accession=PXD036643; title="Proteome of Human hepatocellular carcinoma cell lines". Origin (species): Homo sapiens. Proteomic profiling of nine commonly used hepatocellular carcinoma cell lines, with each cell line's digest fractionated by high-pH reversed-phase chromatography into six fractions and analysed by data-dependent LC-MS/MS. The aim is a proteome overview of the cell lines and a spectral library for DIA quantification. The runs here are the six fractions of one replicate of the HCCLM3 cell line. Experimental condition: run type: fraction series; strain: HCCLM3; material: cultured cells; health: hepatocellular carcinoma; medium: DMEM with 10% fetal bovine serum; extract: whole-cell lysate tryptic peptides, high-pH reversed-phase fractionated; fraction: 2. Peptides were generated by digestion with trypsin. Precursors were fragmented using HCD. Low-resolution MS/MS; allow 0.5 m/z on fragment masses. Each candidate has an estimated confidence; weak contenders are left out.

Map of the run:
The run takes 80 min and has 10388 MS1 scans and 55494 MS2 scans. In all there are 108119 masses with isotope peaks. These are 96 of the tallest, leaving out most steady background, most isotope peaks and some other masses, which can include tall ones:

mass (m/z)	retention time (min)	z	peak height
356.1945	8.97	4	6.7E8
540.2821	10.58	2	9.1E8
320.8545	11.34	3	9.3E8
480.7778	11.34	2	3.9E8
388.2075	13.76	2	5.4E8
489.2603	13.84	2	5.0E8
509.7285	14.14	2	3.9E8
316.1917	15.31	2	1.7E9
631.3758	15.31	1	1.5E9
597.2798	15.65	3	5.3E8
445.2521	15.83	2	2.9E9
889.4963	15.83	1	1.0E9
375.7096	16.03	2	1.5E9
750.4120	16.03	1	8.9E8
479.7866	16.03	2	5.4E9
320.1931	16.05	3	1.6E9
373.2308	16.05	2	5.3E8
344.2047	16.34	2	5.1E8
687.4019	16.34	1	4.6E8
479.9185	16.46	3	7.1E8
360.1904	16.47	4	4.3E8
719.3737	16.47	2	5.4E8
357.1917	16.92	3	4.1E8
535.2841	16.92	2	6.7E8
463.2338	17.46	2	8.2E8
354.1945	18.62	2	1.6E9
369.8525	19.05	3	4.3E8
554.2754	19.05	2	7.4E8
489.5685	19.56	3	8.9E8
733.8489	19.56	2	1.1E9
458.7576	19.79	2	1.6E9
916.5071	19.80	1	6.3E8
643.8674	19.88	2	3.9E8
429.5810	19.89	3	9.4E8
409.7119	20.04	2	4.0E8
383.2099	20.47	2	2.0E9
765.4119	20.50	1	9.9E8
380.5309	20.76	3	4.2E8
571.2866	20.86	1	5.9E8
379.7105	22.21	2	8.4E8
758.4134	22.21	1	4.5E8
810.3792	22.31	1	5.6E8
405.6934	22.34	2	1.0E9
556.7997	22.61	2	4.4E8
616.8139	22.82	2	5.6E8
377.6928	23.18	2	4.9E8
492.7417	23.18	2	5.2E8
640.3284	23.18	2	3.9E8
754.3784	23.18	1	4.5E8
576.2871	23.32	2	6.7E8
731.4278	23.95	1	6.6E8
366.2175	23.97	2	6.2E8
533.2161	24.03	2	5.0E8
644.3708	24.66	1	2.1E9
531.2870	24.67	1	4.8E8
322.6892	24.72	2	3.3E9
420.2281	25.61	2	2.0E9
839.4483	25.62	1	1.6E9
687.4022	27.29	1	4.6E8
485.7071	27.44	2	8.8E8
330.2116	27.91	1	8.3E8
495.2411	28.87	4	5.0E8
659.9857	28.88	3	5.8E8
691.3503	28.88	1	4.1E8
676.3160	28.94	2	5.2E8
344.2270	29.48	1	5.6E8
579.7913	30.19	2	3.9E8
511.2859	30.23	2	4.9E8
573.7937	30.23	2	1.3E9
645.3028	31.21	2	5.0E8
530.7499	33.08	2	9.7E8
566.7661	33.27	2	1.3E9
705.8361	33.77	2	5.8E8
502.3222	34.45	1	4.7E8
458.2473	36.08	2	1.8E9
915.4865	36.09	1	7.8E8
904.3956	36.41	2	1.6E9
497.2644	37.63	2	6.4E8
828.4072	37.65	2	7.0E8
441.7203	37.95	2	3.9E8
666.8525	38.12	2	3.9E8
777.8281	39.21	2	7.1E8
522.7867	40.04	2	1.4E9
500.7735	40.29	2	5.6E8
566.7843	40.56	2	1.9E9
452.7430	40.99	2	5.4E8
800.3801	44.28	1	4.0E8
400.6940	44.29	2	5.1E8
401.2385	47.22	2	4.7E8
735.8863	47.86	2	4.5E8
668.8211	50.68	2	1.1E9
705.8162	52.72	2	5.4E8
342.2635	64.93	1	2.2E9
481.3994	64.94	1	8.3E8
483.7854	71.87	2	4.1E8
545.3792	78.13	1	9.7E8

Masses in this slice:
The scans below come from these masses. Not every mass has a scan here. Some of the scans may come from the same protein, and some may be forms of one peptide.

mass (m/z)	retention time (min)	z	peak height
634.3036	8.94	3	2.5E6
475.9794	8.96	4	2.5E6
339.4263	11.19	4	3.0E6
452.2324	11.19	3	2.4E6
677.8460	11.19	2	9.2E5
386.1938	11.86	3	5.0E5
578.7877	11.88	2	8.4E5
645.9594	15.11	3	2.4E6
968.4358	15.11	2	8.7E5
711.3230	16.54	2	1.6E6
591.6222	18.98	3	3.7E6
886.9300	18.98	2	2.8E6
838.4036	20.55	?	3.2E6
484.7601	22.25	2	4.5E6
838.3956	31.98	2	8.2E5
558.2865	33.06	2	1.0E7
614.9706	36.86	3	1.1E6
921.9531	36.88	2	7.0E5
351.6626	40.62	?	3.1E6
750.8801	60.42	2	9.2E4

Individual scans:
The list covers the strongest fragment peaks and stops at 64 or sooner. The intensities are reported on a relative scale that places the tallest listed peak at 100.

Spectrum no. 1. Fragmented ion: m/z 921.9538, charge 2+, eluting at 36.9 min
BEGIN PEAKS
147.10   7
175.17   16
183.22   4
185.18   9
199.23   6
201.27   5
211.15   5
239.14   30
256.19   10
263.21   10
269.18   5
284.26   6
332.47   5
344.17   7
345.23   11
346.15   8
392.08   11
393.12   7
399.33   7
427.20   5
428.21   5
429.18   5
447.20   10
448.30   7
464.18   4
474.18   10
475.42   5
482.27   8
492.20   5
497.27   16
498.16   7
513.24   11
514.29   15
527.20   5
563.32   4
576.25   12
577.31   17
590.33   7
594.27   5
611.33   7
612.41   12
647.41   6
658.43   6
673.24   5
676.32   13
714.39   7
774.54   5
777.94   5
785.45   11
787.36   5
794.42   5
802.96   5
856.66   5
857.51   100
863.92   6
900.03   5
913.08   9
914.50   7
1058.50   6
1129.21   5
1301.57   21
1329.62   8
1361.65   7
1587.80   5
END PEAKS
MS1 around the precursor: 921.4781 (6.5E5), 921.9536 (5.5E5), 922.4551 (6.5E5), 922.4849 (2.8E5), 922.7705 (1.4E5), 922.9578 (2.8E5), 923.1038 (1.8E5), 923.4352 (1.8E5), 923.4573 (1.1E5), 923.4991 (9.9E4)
Assigned peaks:
* 175.17 = y1
* 239.14 = b2-NH3
* 256.19 = b2
* 399.33 = y3-H2O
* 464.18 = b4-H2O
* 482.27 = b4
* 497.27 = y4-NH3
* 513.24 = y9-H2O²⁺
* 514.29 = y4
* 612.41 = a6
* 714.39 = y6
* 785.45 = y7
* 794.42 = y14²⁺
* 913.08 = precursor-H2O²⁺
* 914.50 = y8
* 1058.50 = b9
* 1301.57 = a12
* 1329.62 = b12
* 1361.65 = y12
* 1587.80 = y14
Peptide call: VRPEGTC[Carbamidomethyl]EEASLPLER (0.90)
Source protein: Retinoic acid-induced protein 1 (RAI1, Q7Z5J4)

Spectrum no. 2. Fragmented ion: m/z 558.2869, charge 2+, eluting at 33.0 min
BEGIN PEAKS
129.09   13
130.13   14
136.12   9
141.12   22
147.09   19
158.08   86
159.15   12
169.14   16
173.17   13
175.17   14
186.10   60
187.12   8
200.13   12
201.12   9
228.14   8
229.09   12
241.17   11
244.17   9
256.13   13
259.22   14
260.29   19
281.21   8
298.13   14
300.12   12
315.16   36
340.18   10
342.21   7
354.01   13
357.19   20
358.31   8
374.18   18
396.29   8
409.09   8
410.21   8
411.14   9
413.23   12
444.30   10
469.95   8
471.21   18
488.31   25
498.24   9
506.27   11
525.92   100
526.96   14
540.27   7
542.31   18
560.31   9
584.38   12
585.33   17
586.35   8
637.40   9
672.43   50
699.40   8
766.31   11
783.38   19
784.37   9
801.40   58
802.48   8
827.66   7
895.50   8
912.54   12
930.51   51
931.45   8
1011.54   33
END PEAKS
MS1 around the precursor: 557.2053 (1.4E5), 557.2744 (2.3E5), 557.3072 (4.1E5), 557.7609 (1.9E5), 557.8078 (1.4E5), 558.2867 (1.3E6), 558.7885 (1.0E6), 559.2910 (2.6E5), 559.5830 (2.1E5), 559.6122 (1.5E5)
Assigned peaks:
* 129.09 = y1-H2O
* 130.13 = y1-NH3
* 147.09 = y1
* 158.08 = a2
* 169.14 = b2-NH3
* 186.10 = b2
* 260.29 = y2
* 298.13 = b3-NH3
* 315.16 = b3
* 357.19 = y3-NH3
* 374.18 = y3
* 444.30 = b4
* 488.31 = y4
* 540.27 = b5-NH3
* 542.31 = y5-NH3
* 672.43 = y6
* 801.40 = y7
* 802.48 = y7+i
* 912.54 = y8-H2O
* 930.51 = y8
* 931.45 = y8+i
Peptide call: NAEELANNLK (0.99)
Source protein: ATP-dependent RNA helicase DDX42 (DDX42, Q86XP3)

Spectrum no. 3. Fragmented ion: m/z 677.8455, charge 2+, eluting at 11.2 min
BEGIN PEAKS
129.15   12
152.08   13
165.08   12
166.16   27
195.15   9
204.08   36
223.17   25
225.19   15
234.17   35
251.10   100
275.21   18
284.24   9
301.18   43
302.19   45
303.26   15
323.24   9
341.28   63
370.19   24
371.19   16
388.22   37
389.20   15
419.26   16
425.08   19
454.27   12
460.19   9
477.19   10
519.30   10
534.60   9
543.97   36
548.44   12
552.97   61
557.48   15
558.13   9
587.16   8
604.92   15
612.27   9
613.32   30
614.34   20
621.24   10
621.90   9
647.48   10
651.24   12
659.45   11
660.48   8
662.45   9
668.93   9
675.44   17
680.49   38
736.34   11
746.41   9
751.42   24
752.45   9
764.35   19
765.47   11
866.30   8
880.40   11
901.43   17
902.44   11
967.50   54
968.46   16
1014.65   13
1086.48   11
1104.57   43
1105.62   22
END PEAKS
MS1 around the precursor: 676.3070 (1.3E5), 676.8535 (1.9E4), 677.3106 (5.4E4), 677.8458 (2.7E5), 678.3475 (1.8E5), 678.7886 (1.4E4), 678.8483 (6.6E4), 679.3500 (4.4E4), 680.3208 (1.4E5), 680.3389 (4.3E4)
Assigned peaks:
* 129.15 = y1-H2O
* 204.08 = y2
* 223.17 = a2
* 251.10 = b2
* 323.24 = y3-H2O
* 341.28 = y3
* 370.19 = b3-H2O
* 388.22 = b3
* 454.27 = y4
* 543.97 = y10-H2O²⁺
* 552.97 = y10²⁺
* 668.93 = precursor-H2O²⁺
* 675.44 = b6
* 680.49 = y6
* 751.42 = y7
* 752.45 = y7+i
* 880.40 = y8
* 901.43 = b8
* 902.44 = b8+i
* 967.50 = y9
* 968.46 = y9+i
* 1014.65 = b9
* 1104.57 = y10
* 1105.62 = y10+i
Peptide call: LHHSEAPELHGK (0.99)
Source protein: Mixed lineage kinase domain-like protein (MLKL, Q8NB16)

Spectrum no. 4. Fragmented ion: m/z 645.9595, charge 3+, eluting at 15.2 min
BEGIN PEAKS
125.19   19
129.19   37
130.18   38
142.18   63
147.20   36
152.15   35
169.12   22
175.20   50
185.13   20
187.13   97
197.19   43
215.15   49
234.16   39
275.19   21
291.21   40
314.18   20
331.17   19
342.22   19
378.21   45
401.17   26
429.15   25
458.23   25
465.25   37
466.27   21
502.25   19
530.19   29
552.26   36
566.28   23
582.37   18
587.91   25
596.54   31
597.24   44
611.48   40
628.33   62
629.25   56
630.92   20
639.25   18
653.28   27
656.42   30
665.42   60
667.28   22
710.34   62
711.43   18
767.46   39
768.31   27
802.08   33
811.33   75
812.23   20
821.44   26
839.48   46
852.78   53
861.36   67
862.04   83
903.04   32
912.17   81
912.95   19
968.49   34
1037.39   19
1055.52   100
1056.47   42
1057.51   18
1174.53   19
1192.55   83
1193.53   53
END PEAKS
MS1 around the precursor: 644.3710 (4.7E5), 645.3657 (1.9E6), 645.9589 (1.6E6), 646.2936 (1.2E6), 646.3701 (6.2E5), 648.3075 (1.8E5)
Assigned peaks:
* 147.20 = y1
* 187.13 = a2
* 197.19 = b2-H2O
* 215.15 = b2
* 234.16 = y2
* 291.21 = y3
* 378.21 = y4
* 465.25 = y5
* 552.26 = y6
* 587.91 = y12-H2O²⁺
* 597.24 = y12²⁺ or b18³⁺
* 653.28 = y7
* 656.42 = y13-H2O²⁺
* 665.42 = y13²⁺
* 710.34 = y8
* 711.43 = y8+i
* 767.46 = y15²⁺
* 811.33 = y16²⁺
* 821.44 = y9-H2O
* 839.48 = y9
* 861.36 = y17²⁺
* 912.17 = y18²⁺
* 968.49 = b9 or y10
* 1055.52 = y11
* 1056.47 = y11+i
* 1174.53 = y12-H2O
* 1192.55 = y12
* 1193.53 = y12+i
Peptide call: LTTSGFHHSEEGTSSSGSK (0.99)
Source protein: Centrosomal protein of 170 kDa (CEP170, Q5SW79)

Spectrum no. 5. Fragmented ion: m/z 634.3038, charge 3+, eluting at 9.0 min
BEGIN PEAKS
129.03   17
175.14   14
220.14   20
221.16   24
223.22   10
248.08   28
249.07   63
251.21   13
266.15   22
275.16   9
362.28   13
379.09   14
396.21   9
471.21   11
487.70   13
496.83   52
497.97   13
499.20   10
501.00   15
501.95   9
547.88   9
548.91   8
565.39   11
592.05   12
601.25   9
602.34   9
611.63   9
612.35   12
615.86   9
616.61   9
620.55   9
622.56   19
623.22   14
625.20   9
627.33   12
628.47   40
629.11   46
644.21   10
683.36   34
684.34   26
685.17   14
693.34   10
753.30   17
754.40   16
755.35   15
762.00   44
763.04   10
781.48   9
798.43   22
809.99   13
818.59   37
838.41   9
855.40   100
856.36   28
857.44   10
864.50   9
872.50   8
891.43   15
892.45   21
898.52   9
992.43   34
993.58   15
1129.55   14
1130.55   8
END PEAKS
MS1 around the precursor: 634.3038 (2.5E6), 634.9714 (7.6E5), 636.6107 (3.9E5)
Assigned peaks:
* 175.14 = y1
* 248.08 = b2-H2O
* 249.07 = b2-NH3
* 266.15 = b2
* 396.21 = y3-NH3
* 496.83 = y9²⁺
* 565.39 = y10²⁺
* 612.35 = y5
* 627.33 = b5-NH3
* 628.47 = precursor-H2O³⁺
* 629.11 = y11²⁺
* 683.36 = y6
* 693.34 = y12²⁺
* 762.00 = y13²⁺
* 798.43 = y7
* 818.59 = y14²⁺
* 838.41 = y8-NH3
* 855.40 = y8
* 856.36 = y8+i
* 891.43 = b7-H2O
* 892.45 = b7-NH3
* 992.43 = y9
* 993.58 = y9+i
* 1129.55 = y10
* 1130.55 = y10+i
Peptide call: QHLHQQHHGDAAQHTR (0.99)
Source protein: Dual E2 ubiquitin-conjugating enzyme/E3 ubiquitin-protein ligase BIRC6 (BIRC6, Q9NR09)

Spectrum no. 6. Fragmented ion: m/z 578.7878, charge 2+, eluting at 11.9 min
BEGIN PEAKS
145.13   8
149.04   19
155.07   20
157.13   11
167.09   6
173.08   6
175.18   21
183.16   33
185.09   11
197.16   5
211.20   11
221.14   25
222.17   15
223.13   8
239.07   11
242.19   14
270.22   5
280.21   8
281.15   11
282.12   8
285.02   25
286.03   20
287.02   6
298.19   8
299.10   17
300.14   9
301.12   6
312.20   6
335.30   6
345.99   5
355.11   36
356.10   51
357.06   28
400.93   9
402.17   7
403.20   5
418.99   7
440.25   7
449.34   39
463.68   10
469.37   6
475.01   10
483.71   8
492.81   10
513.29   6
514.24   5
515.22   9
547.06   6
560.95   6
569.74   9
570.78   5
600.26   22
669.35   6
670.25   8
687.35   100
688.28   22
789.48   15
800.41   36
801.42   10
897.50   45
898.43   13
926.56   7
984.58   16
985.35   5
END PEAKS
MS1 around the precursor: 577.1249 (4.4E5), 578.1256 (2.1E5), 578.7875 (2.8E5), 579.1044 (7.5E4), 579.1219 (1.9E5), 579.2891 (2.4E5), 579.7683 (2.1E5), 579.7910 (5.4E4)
Assigned peaks:
* 145.13 = a2
* 155.07 = b2-H2O
* 157.13 = y1-H2O
* 173.08 = b2
* 175.18 = y1
* 242.19 = b3-H2O
* 312.20 = y2
* 400.93 = y7²⁺
* 440.25 = y8-H2O²⁺
* 449.34 = y8²⁺
* 492.81 = y9²⁺
* 513.29 = y4
* 569.74 = precursor-H2O²⁺
* 600.26 = y5
* 669.35 = y6-H2O
* 687.35 = y6
* 688.28 = y6+i
* 800.41 = y7
* 801.42 = y7+i
* 897.50 = y8
* 898.43 = y8+i
* 984.58 = y9
Peptide call: ATSPISSNSHR (0.99)
Source protein: Dual E2 ubiquitin-conjugating enzyme/E3 ubiquitin-protein ligase BIRC6 (BIRC6, Q9NR09)

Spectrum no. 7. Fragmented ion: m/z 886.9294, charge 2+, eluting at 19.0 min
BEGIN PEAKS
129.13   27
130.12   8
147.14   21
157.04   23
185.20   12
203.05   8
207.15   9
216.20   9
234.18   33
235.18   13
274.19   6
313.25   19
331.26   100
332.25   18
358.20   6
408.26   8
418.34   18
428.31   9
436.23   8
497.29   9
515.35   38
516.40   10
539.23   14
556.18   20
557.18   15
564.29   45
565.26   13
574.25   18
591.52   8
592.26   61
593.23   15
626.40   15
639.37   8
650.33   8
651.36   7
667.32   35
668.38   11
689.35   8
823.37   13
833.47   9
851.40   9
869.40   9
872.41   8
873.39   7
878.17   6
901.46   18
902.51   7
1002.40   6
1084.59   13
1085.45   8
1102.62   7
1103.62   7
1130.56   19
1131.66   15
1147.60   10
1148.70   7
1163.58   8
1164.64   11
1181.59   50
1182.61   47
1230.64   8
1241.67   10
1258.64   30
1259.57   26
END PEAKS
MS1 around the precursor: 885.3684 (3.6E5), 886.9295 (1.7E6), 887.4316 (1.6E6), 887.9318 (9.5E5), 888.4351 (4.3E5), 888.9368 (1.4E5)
Assigned peaks:
* 129.13 = a2 or y1-H2O
* 147.14 = y1
* 157.04 = b2
* 216.20 = y2-H2O
* 234.18 = y2
* 313.25 = y3-H2O
* 331.26 = y3
* 358.20 = b5
* 418.34 = y4
* 497.29 = y5-H2O
* 515.35 = y5
* 516.40 = y5+i
* 564.29 = a7
* 574.25 = b7-H2O
* 591.52 = y11²⁺
* 592.26 = b7
* 593.23 = b7+i
* 626.40 = y6-NH3
* 689.35 = b8
* 872.41 = y8
* 878.17 = precursor-H2O²⁺
* 901.46 = b10
* 902.51 = b10+i
* 1002.40 = b11
* 1084.59 = y10
* 1085.45 = y10+i
* 1102.62 = a12
* 1130.56 = b12
* 1131.66 = b12+i
* 1163.58 = y11-H2O
* 1164.64 = y11-NH3
* 1181.59 = y11
* 1182.61 = y11+i
* 1230.64 = a13
* 1241.67 = b13-NH3
* 1258.64 = b13
* 1259.57 = b13+i
Peptide call: GVGSGPHPPDTQQPSPSK (0.99)
Source protein: Tensin-3 (TNS3, Q68CZ2)

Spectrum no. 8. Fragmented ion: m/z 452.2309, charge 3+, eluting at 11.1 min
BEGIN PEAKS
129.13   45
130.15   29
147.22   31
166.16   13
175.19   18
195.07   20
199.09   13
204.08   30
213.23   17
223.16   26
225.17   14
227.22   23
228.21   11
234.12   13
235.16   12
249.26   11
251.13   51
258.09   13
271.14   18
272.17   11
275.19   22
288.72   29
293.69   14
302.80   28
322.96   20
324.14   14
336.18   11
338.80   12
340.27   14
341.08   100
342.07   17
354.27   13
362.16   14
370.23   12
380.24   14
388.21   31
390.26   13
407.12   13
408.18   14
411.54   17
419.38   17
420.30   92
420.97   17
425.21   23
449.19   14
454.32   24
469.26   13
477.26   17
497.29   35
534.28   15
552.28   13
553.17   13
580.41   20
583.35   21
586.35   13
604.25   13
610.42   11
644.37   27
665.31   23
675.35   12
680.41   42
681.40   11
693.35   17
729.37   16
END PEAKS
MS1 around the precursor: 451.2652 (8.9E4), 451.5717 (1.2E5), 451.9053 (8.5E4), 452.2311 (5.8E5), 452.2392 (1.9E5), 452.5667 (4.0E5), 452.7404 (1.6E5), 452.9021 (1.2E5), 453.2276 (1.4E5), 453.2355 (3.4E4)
The same neutral mass as scan 3, at another charge and at about the same time. Recurring here: scan 3's b2, b3, b6, y2, y4 and y6.
Assigned peaks:
* 129.13 = y1-H2O
* 147.22 = y1
* 204.08 = y2
* 223.16 = a2
* 251.13 = b2
* 302.80 = b5²⁺
* 341.08 = y3 or y6²⁺
* 370.23 = b3-H2O
* 388.21 = b3
* 454.32 = y4
* 583.35 = y5
* 604.25 = b5
* 675.35 = b6
* 680.41 = y6
* 681.40 = y6+i
Peptide call: LHHSEAPELHGK (0.99)
Source protein: Mixed lineage kinase domain-like protein (MLKL, Q8NB16)

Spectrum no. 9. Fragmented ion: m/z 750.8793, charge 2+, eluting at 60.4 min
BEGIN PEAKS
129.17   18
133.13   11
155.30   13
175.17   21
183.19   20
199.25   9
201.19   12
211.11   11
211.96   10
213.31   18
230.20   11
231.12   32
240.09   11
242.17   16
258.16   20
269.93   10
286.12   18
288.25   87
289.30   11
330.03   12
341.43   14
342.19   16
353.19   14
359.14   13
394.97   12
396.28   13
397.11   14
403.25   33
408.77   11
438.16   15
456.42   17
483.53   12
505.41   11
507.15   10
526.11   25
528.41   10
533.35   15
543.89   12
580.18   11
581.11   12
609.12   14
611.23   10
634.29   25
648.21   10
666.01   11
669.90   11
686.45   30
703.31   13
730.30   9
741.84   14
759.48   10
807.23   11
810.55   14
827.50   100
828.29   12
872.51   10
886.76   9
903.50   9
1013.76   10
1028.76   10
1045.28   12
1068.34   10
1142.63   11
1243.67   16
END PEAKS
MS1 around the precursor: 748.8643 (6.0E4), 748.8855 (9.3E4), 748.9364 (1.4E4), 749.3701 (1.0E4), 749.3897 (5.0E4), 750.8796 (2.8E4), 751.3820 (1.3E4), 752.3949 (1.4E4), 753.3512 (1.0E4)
Assigned peaks:
* 175.17 = y1
* 230.20 = a2
* 240.09 = b2-H2O
* 258.16 = b2
* 288.25 = y2
* 342.19 = b3-NH3
* 359.14 = b3
* 403.25 = y3
* 533.35 = a5
* 730.30 = y6
* 741.84 = precursor-H2O²⁺
* 827.50 = y7
* 1142.63 = y10
* 1243.67 = y11
Peptide call: QETDSIPLVDDIR (0.99)
Source protein: Ankyrin repeat and BTB/POZ domain-containing protein 1 (ABTB1, Q969K4)

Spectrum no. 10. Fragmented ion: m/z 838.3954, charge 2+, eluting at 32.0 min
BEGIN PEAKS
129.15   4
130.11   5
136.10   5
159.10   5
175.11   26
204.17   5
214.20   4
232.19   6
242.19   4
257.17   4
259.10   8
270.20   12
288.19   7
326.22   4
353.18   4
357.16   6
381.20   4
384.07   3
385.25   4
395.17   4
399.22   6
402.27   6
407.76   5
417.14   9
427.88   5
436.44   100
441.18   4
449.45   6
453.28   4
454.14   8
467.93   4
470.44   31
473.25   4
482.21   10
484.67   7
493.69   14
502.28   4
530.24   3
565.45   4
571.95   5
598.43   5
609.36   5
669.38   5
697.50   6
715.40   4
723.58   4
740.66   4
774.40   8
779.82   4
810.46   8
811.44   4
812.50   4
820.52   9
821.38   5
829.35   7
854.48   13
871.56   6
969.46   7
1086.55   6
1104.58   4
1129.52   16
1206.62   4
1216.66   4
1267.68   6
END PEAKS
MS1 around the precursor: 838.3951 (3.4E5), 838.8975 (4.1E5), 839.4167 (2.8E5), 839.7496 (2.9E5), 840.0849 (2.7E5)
Assigned peaks:
* 159.10 = b2
* 175.11 = y1
* 257.17 = y2-NH3
* 270.20 = b3-H2O
* 288.19 = b3
* 399.22 = b4-H2O
* 407.76 = y7²⁺
* 417.14 = b4
* 436.44 = y8²⁺
* 453.28 = y4-NH3
* 470.44 = y4
* 493.69 = y9²⁺
* 502.28 = a5
* 530.24 = b5
* 609.36 = y5-NH3
* 854.48 = y8-NH3
* 871.56 = y8
* 969.46 = y9-NH3
* 1129.52 = y10-NH3
* 1206.62 = b11
Peptide call: GTEEIC[Carbamidomethyl]N[Deamidated]GGMRPVVR (0.99)
Source protein: Dual E2 ubiquitin-conjugating enzyme/E3 ubiquitin-protein ligase BIRC6 (BIRC6, Q9NR09)

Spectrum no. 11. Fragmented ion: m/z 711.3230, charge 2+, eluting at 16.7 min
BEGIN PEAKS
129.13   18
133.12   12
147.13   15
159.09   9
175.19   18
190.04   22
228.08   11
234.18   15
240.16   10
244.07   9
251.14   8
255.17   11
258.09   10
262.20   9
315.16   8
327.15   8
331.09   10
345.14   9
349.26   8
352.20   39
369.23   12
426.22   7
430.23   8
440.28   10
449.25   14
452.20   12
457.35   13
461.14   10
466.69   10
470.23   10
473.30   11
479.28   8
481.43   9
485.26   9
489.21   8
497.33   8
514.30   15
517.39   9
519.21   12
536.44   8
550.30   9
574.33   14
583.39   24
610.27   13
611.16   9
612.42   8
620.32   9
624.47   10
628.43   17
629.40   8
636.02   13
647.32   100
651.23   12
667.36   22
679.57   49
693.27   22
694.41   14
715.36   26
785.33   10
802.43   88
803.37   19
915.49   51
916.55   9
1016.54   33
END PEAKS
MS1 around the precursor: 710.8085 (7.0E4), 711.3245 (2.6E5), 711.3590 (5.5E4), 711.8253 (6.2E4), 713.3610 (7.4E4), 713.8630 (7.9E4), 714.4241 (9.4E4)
Assigned peaks:
* 159.09 = b2
* 175.19 = y1
* 228.08 = b3-H2O
* 440.28 = y4-NH3
* 457.35 = y4
* 479.28 = a5
* 489.21 = b5-H2O
* 497.33 = y5-NH3
* 514.30 = y5
* 610.27 = y6-H2O
* 620.32 = b6
* 628.43 = y6
* 629.40 = y6+i
* 715.36 = y7
* 802.43 = y8
* 803.37 = y8+i
* 915.49 = y9
* 916.55 = y9+i
* 1016.54 = y10
Peptide call: ASSC[Carbamidomethyl]TISSNGPGQR (0.99)
Source protein: Tensin-3 (TNS3, Q68CZ2)

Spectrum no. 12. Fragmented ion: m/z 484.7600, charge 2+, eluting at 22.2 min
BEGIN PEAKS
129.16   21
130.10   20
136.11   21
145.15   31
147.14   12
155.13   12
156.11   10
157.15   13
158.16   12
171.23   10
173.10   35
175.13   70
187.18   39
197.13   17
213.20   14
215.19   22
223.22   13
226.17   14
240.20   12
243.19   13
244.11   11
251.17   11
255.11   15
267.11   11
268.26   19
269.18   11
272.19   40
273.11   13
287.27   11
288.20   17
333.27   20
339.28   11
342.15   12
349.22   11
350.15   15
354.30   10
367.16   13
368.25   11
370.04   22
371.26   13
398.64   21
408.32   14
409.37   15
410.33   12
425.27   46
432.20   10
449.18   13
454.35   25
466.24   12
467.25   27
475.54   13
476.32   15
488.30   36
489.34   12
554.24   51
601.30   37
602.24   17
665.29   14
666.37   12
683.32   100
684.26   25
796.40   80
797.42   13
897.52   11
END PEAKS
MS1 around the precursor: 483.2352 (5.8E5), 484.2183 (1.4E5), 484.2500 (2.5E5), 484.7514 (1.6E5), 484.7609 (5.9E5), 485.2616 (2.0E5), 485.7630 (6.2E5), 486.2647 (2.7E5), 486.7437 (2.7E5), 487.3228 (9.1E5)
Assigned peaks:
* 145.15 = a2
* 155.13 = b2-H2O
* 157.15 = y1-H2O
* 173.10 = b2
* 175.13 = y1
* 288.20 = y2
* 342.15 = y5²⁺
* 425.27 = y3
* 554.24 = y4
* 665.29 = y5-H2O
* 683.32 = y5
* 684.26 = y5+i
* 796.40 = y6
* 797.42 = y6+i
* 897.52 = y7
Peptide call: ATLEEHLR (0.99)
Source protein: Centrosomal protein of 170 kDa (CEP170, Q5SW79)

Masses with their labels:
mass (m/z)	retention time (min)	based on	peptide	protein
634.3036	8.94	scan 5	QHLHQQHHGDAAQHTR	BIRC6
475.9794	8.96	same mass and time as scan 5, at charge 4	QHLHQQHHGDAAQHTR	BIRC6
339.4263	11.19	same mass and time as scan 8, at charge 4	LHHSEAPELHGK	MLKL
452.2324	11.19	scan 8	LHHSEAPELHGK	MLKL
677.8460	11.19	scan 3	LHHSEAPELHGK	MLKL
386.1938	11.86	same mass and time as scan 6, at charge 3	ATSPISSNSHR	BIRC6
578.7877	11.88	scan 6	ATSPISSNSHR	BIRC6
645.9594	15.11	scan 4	LTTSGFHHSEEGTSSSGSK	CEP170
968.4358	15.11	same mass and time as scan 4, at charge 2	LTTSGFHHSEEGTSSSGSK	CEP170
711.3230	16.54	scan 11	ASSC[Carbamidomethyl]TISSNGPGQR	TNS3
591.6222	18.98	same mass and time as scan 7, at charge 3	GVGSGPHPPDTQQPSPSK	TNS3
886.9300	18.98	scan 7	GVGSGPHPPDTQQPSPSK	TNS3
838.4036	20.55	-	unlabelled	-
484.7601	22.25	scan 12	ATLEEHLR	CEP170
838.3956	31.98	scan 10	GTEEIC[Carbamidomethyl]N[Deamidated]GGMRPVVR	BIRC6
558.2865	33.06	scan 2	NAEELANNLK	DDX42
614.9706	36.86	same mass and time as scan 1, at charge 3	VRPEGTC[Carbamidomethyl]EEASLPLER	RAI1
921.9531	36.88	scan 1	VRPEGTC[Carbamidomethyl]EEASLPLER	RAI1
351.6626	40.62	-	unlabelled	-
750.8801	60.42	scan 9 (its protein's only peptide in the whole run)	QETDSIPLVDDIR	ABTB1 (rests on one peptide)

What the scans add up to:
- Scans 4 and 12: 2 peptides of Centrosomal protein of 170 kDa (CEP170, Q5SW79). These scans cover residues 394-401 and 563-581 of its 1584 residues.
- Scans 5, 6 and 10: 3 peptides of Dual E2 ubiquitin-conjugating enzyme/E3 ubiquitin-protein ligase BIRC6 (BIRC6, Q9NR09). These scans cover residues 579-589, 1060-1075 and 1231-1245 of its 4857 residues.
- Scans 7 and 11: 2 peptides of Tensin-3 (TNS3, Q68CZ2). These scans cover residues 646-663 and 925-938 of its 1445 residues.